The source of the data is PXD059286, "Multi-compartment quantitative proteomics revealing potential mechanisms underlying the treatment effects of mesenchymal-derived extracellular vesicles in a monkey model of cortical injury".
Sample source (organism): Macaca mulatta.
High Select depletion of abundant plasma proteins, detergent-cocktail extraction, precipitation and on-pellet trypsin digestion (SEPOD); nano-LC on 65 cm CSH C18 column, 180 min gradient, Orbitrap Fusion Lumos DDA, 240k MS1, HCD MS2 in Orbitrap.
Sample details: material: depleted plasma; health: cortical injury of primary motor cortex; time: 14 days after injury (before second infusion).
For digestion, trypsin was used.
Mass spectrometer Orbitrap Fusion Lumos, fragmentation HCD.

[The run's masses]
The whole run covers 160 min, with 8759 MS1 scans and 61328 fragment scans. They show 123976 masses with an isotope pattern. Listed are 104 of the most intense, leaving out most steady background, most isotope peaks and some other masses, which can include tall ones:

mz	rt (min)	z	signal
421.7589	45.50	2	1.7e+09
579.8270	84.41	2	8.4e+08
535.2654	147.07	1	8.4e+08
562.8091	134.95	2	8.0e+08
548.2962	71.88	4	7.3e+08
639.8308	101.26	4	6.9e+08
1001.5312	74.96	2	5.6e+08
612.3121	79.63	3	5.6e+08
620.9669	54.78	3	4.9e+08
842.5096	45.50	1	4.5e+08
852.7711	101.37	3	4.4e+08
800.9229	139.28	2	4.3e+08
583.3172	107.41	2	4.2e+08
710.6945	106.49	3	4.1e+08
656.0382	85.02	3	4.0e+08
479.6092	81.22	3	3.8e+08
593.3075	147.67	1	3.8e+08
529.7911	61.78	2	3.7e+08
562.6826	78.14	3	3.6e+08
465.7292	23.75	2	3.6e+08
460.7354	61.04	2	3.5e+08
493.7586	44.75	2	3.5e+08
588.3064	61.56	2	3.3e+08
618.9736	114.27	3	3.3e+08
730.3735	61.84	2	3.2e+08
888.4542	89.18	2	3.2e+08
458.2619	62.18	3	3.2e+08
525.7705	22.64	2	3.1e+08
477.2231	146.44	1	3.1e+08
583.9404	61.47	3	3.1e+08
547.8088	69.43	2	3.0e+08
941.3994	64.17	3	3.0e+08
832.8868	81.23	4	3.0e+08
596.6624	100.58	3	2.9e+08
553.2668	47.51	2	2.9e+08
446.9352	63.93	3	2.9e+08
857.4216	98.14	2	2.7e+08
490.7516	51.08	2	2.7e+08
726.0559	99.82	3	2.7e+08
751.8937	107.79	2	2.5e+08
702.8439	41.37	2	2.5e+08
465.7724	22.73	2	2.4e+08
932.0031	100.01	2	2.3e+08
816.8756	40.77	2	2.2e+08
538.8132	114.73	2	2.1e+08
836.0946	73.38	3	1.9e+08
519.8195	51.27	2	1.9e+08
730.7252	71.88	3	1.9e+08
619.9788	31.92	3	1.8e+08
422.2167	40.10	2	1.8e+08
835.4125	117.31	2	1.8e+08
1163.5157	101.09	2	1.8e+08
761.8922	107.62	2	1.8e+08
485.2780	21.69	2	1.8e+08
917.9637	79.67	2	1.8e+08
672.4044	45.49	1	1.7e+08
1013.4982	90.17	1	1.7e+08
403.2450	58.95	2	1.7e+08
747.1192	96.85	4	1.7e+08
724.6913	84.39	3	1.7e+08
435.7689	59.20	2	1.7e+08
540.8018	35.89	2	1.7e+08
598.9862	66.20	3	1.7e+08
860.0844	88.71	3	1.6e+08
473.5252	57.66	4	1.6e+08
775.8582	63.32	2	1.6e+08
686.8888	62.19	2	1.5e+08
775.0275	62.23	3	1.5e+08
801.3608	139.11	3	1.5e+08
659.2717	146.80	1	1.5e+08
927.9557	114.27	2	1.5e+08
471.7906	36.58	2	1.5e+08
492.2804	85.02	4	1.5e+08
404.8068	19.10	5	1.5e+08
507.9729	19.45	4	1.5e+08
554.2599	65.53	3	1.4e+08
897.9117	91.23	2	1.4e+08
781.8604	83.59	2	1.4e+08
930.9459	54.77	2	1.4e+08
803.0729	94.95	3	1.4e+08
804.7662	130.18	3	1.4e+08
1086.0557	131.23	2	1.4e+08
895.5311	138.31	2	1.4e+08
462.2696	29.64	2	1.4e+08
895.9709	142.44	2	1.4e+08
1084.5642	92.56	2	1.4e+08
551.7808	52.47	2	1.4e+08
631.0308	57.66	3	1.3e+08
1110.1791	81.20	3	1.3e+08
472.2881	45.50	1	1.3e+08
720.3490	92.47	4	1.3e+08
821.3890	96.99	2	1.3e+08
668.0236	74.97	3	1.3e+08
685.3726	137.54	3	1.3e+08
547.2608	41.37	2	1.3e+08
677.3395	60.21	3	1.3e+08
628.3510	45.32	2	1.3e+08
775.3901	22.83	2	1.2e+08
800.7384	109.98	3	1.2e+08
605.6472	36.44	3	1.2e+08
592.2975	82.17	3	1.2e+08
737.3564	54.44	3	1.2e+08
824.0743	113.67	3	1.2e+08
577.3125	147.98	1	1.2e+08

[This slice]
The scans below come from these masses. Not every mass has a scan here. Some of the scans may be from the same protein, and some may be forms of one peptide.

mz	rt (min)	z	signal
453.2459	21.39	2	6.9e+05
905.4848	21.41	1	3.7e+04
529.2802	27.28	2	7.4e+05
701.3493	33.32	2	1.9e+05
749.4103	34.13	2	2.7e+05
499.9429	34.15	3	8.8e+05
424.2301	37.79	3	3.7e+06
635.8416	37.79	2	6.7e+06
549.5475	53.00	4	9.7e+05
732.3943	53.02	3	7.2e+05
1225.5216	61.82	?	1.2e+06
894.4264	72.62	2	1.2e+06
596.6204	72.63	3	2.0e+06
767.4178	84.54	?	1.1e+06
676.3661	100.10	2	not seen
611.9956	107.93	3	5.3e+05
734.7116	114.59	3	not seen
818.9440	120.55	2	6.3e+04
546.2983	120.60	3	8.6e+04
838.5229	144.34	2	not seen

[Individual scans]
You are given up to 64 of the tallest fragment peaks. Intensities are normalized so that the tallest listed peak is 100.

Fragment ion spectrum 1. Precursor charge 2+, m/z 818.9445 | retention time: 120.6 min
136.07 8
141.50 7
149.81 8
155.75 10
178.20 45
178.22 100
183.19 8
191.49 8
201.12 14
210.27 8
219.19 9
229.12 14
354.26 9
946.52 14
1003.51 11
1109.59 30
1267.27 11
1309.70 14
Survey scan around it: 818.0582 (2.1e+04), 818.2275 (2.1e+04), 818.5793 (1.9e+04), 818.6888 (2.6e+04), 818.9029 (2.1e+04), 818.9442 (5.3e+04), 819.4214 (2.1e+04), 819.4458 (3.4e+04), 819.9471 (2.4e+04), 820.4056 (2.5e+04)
Ions assigned:
946.52 → y(9)
1109.59 → y(10)
1309.70 → y(12)
229.12 → b(2)
201.12 → a(2)
136.07 → Imm-Y
Best hit: DLVTVYVEALKDSGK
Certainty: 90%

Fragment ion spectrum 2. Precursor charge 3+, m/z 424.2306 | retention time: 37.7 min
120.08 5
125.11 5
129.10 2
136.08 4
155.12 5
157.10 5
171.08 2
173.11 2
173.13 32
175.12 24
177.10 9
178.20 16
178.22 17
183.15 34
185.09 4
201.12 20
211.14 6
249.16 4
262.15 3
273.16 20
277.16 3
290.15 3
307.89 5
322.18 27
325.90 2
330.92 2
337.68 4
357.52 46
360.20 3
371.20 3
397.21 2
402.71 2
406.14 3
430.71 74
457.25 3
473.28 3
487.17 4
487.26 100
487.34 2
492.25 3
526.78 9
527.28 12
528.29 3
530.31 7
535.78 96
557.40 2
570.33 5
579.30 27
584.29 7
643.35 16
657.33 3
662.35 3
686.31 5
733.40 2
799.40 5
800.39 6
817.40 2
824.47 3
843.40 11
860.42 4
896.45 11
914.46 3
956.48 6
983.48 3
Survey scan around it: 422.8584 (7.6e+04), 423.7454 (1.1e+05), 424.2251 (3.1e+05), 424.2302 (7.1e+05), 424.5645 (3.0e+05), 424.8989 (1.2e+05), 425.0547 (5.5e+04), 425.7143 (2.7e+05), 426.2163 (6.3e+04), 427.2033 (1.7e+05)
Ions assigned:
175.12 → y(1)
290.15 → y(2)
273.16 → y(4) 2+
337.68 → y(5) 2+
860.42 → y(7)
430.71 → y(7) 2+
487.26 → y(8) 2+
535.78 → y(9) 2+
357.52 → y(9) 3+
579.30 → y(10) 2+
201.12 → b(2)
528.29 → y(4)-NH3
657.33 → y(5)-NH3
843.40 → y(7)-NH3
956.48 → y(8)-NH3
526.78 → y(9)-H2O 2+
173.13 → a(2)
157.10 → internal SP-CO
183.15 → internal PL-CO
185.09 → internal SP
211.14 → internal PL
371.20 → internal VRD
397.21 → internal PLGE
Best hit: LSPLGEEVRDR
Certainty: 99%

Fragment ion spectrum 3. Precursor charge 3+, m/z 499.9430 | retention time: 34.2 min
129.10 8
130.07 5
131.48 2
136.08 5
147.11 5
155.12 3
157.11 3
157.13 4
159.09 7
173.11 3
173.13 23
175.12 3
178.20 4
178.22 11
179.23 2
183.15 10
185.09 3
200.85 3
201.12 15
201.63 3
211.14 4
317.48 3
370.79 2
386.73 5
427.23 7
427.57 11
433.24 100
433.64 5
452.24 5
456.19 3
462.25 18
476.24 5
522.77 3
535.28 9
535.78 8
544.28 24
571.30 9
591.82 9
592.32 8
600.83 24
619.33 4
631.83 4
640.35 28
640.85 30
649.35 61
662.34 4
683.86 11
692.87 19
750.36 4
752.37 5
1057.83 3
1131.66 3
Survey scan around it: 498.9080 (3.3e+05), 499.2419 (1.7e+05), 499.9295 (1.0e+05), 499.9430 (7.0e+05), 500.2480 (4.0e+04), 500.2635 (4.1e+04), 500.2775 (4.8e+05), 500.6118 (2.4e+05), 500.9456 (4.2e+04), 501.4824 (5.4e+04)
Compared with scan 2, the neutral mass is about 227.14 Da heavier. The peaks in common include scan 2's b(2) and y(1). Shifted by that mass, divided by the ion's charge: scan 2's y(4) 2+ to 386.73 (y(6) 2+ here), y(7) 2+ to 544.28 (y(9) 2+ here), y(8) 2+ to 600.83 (y(10) 2+ here), y(9) 2+ to 649.35 (y(11) 2+ here), y(9) 3+ to 433.24 (y(11) 3+ here).
Ions assigned:
175.12 → y(1)
201.63 → y(3) 2+
386.73 → y(6) 2+
544.28 → y(9) 2+
600.83 → y(10) 2+
649.35 → y(11) 2+
433.24 → y(11) 3+
692.87 → y(12) 2+
462.25 → y(12) 3+
201.12 → b(2)
662.34 → b(12) 2+
157.11 → y(1)-H2O
535.28 → y(9)-H2O 2+
535.78 → y(9)-NH3 2+
591.82 → y(10)-H2O 2+
592.32 → y(10)-NH3 2+
640.35 → y(11)-H2O 2+
640.85 → y(11)-NH3 2+
683.86 → y(12)-H2O 2+
173.13 → a(2)
183.15 → internal PL-CO
185.09 → internal SP
211.14 → internal PL
Best hit: LSPLGEEVRDRAR
Certainty: 99%

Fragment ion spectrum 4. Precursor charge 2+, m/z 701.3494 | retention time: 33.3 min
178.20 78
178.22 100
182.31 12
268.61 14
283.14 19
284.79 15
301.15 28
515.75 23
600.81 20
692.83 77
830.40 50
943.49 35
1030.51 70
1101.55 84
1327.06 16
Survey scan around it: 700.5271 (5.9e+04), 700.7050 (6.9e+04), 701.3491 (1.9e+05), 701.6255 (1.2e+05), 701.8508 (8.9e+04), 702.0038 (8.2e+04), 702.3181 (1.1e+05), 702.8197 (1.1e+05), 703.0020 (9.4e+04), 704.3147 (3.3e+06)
Ions assigned:
830.40 → y(7)
943.49 → y(8)
1030.51 → y(9)
515.75 → y(9) 2+
1101.55 → y(10)
600.81 → y(11) 2+
301.15 → b(3)
283.14 → b(3)-H2O
692.83 → prec-NH3 2+
Best hit: NSVASISTC(+57.02)HGLR
Certainty: 90%

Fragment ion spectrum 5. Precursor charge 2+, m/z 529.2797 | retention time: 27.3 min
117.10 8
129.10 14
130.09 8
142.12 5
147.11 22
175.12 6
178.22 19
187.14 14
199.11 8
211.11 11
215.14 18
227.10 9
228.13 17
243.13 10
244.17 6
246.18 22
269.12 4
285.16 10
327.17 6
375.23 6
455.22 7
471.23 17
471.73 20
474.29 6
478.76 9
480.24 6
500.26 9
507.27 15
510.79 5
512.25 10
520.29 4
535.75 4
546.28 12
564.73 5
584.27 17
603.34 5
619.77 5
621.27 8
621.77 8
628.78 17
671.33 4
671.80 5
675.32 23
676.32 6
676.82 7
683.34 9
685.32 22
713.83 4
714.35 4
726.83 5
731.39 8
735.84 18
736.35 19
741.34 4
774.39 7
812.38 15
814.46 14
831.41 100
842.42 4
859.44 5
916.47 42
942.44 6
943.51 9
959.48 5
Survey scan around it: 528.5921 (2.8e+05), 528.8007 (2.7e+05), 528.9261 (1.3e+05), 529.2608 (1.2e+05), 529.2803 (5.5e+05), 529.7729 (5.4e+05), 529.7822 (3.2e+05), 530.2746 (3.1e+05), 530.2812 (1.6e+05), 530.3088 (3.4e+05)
Ions assigned:
147.11 → y(1)
246.18 → y(2)
375.23 → y(3)
603.34 → y(5)
455.22 → b(4)
683.34 → b(6)
812.38 → b(7)
129.10 → y(1)-H2O
130.09 → y(1)-NH3
Best hit: KNDPIDEVK
Certainty: 50%

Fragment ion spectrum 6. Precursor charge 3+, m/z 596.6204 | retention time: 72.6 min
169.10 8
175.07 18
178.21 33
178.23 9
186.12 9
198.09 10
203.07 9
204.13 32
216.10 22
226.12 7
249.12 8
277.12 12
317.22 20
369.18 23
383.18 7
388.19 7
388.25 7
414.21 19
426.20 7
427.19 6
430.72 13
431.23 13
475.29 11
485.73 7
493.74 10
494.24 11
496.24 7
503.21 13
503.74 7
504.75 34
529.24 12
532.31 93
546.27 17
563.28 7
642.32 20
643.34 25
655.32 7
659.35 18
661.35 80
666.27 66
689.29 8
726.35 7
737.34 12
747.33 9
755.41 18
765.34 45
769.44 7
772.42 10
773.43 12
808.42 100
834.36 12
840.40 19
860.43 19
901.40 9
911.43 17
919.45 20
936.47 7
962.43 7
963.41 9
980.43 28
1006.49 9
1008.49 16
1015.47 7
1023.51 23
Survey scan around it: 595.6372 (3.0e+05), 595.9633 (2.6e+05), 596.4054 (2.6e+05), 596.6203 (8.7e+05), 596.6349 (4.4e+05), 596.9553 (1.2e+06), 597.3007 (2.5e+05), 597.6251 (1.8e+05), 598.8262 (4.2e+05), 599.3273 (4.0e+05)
Ions assigned:
204.13 → y(2)
317.22 → y(3)
388.25 → y(4)
475.29 → y(5)
532.31 → y(6)
661.35 → y(7)
808.42 → y(8)
936.47 → y(9)
1023.51 → y(10)
203.07 → b(2)
388.19 → b(4)
503.21 → b(5)
666.27 → b(6)
765.34 → b(7)
383.18 → b(7) 2+
980.43 → b(9)
186.12 → y(2)-H2O
919.45 → y(9)-NH3
1006.49 → y(10)-NH3
503.74 → y(10)-NH3 2+
747.33 → b(7)-H2O
834.36 → b(8)-H2O
962.43 → b(9)-H2O
963.41 → b(9)-NH3
175.07 → a(2)
737.34 → a(7)
198.09 → internal SQ-H2O
216.10 → internal SQ
249.12 → internal FE-CO
277.12 → internal FE
Best hit: DSGKDYVSQFEGSALGK
Certainty: 99%

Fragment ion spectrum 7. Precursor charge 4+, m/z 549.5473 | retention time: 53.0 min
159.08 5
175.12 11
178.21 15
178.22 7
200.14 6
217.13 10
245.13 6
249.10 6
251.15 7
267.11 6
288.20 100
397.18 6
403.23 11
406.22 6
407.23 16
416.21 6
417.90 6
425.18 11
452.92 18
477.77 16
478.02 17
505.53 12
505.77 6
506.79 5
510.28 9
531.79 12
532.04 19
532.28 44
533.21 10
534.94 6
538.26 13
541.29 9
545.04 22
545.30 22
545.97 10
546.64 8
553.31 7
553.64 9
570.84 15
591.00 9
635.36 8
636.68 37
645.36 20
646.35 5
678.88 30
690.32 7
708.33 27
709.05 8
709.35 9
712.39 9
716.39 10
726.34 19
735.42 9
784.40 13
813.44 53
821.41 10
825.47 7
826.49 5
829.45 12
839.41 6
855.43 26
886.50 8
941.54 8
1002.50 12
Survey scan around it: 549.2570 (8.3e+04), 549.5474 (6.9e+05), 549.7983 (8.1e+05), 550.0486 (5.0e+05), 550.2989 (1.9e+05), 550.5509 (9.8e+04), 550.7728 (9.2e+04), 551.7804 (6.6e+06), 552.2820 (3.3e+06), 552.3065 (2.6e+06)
Ions assigned:
175.12 → y(1)
288.20 → y(2)
403.23 → y(3)
532.28 → y(4)
645.36 → y(5)
716.39 → y(6)
813.44 → y(7)
407.23 → y(7) 2+
941.54 → y(8)
506.79 → y(9) 2+
570.84 → y(10) 2+
635.36 → y(11) 2+
678.88 → y(12) 2+
452.92 → y(12) 3+
735.42 → y(13) 2+
829.45 → y(15) 2+
553.31 → y(15) 3+
591.00 → y(16) 3+
477.77 → y(17) 4+
531.79 → y(19) 4+
159.08 → b(2)
425.18 → b(4)
538.26 → b(5)
726.34 → b(7)
839.41 → b(8)
708.33 → b(7)-H2O
821.41 → b(8)-H2O
397.18 → a(4)
545.04 → prec-H2O 4+
545.30 → prec-NH3 4+
200.14 → internal KA
249.10 → internal EH-H2O
251.15 → internal HL
267.11 → internal EH
416.21 → internal SEKA
478.02 → y(17) 4+ iso1
532.04 → y(19) 4+ iso1
553.64 → y(15) 3+ iso1
Best hit: ASEHLSTLSEKAKPALEDLR
Certainty: 99%

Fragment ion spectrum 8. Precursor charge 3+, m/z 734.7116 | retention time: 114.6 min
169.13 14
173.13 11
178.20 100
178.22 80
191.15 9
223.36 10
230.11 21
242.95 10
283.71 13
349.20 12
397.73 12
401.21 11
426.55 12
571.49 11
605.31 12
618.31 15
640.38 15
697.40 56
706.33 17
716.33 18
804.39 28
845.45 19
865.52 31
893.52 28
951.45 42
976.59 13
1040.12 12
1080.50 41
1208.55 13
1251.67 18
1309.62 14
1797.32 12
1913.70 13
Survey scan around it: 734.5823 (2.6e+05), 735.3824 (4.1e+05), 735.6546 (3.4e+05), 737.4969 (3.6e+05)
Ions assigned:
618.31 → y(5)
804.39 → y(6)
951.45 → y(7)
1080.50 → y(8)
1208.55 → y(9)
1309.62 → y(10)
640.38 → b(5)
697.40 → b(6)
349.20 → b(6) 2+
397.73 → b(7) 2+
893.52 → b(8)
1251.67 → b(11)
Best hit: LREQLGPVTQEFWDNLEK
Certainty: 99%

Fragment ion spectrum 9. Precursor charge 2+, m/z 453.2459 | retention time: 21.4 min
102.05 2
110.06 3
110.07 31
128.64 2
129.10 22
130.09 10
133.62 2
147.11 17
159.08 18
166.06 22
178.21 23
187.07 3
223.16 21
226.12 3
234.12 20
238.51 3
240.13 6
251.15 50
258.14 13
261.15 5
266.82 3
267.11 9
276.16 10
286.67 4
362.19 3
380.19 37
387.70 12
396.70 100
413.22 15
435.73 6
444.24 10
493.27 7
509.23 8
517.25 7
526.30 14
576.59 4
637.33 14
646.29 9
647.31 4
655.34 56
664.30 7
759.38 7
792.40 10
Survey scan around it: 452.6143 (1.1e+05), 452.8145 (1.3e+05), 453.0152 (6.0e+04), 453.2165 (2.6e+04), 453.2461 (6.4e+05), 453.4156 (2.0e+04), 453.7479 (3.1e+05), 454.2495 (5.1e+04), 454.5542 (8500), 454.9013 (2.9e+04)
Ions assigned:
147.11 → y(1)
276.16 → y(2)
413.22 → y(3)
526.30 → y(4)
655.34 → y(5)
792.40 → y(6)
396.70 → y(6) 2+
251.15 → b(2)
380.19 → b(3)
493.27 → b(4)
759.38 → b(6)
129.10 → y(1)-H2O
130.09 → y(1)-NH3
258.14 → y(2)-H2O
637.33 → y(5)-H2O
387.70 → y(6)-H2O 2+
362.19 → b(3)-H2O
223.16 → a(2)
444.24 → prec-H2O 2+
267.11 → internal HE
509.23 → internal ELHE
517.25 → internal HELH
102.05 → Imm-E
110.07 → Imm-H
Best hit: LHELHEK
Certainty: 99%

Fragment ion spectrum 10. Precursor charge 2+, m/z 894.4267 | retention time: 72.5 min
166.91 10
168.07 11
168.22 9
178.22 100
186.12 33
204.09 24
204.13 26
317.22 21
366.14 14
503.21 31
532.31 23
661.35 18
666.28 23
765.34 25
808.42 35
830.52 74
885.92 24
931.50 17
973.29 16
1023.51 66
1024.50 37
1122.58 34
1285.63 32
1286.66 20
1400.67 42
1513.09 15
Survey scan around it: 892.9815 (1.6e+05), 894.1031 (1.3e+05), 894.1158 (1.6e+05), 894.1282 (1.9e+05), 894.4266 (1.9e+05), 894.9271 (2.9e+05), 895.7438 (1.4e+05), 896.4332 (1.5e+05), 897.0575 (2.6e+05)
Same neutral mass as scan 6, in a different charge state and at about the same time. The peaks in common include that scan's b(6), b(7), y(2), y(3), y(6), y(7), y(8) and y(10).
Ions assigned:
204.13 → y(2)
317.22 → y(3)
532.31 → y(6)
661.35 → y(7)
808.42 → y(8)
1023.51 → y(10)
1122.58 → y(11)
1285.63 → y(12)
1400.67 → y(13)
503.21 → b(5)
666.28 → b(6)
765.34 → b(7)
186.12 → y(2)-H2O
885.92 → prec-NH3 2+
Best hit: DSGKDYVSQFEGSALGK
Certainty: 99%

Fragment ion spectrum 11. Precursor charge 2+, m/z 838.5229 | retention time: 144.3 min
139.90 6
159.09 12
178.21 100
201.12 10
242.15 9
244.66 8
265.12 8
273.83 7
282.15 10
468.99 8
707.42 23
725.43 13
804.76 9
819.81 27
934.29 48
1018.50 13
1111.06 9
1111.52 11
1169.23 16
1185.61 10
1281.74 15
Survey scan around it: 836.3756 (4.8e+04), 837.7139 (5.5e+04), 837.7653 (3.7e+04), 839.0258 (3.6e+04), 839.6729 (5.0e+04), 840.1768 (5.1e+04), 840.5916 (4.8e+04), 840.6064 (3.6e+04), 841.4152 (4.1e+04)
Ions assigned: none made
Best hit: no confident match

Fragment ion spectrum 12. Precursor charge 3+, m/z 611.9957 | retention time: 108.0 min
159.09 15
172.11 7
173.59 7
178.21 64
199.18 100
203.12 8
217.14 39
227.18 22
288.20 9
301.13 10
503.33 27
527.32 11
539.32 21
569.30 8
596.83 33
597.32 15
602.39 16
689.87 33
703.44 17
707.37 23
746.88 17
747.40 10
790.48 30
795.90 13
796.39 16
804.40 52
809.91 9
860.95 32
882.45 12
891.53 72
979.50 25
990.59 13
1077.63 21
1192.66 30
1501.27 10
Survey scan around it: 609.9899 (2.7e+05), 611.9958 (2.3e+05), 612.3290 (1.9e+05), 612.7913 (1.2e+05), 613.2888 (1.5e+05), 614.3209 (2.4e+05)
Ions assigned:
288.20 → y(2)
503.33 → y(4)
602.39 → y(5)
703.44 → y(6)
790.48 → y(7)
891.53 → y(8)
990.59 → y(9)
1077.63 → y(10)
539.32 → y(10) 2+
1192.66 → y(11)
596.83 → y(11) 2+
689.87 → y(12) 2+
746.88 → y(13) 2+
804.40 → y(14) 2+
860.95 → y(15) 2+
227.18 → b(2)
795.90 → y(14)-NH3 2+
199.18 → a(2)
301.13 → internal NW
159.09 → Imm-W
Best hit: LLDNWDSVTSTVSKLR
Certainty: 99%

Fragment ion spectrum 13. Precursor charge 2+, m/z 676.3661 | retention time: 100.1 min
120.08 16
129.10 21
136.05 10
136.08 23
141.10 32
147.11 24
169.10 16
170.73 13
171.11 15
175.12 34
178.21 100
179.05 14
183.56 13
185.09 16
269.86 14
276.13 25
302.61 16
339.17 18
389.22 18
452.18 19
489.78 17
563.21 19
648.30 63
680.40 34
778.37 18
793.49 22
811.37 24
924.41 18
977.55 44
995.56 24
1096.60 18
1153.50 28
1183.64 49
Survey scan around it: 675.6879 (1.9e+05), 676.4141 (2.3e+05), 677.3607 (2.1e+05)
Ions assigned: none made
Best hit: unidentified

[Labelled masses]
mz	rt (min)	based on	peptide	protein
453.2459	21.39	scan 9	LHELHEK	APOA1
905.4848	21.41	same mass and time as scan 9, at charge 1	LHELHEK	APOA1
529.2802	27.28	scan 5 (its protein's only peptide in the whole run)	KNDPIDEVK (uncertain)	INO80D, if the peptide is right (rests on one peptide)
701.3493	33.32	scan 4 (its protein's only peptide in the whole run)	NSVASISTC(+57.02)HGLR	ADAMDEC1 (rests on one peptide)
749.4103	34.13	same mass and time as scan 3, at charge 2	LSPLGEEVRDRAR	APOA1
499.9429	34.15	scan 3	LSPLGEEVRDRAR	APOA1
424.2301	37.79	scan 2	LSPLGEEVRDR	APOA1
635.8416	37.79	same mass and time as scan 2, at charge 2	LSPLGEEVRDR	APOA1
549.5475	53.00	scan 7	ASEHLSTLSEKAKPALEDLR	APOA1
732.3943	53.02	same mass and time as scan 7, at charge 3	ASEHLSTLSEKAKPALEDLR	APOA1
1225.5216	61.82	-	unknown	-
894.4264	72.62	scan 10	DSGKDYVSQFEGSALGK	APOA1
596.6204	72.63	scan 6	DSGKDYVSQFEGSALGK	APOA1
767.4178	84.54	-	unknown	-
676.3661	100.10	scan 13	unknown	-
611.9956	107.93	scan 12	LLDNWDSVTSTVSKLR	APOA1
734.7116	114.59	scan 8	LREQLGPVTQEFWDNLEK	APOA1
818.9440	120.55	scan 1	DLVTVYVEALKDSGK	APOA1
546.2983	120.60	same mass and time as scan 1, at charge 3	DLVTVYVEALKDSGK	APOA1
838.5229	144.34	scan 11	unknown	-

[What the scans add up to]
- Scans 1, 2, 3, 6, 7, 8, 9, 10 and 12: 8 peptides of Apolipoprotein A-I (APOA1, F7FQM7). These scans cover residues 37-64, 70-101, 158-177 and 220-239 of its 267 residues.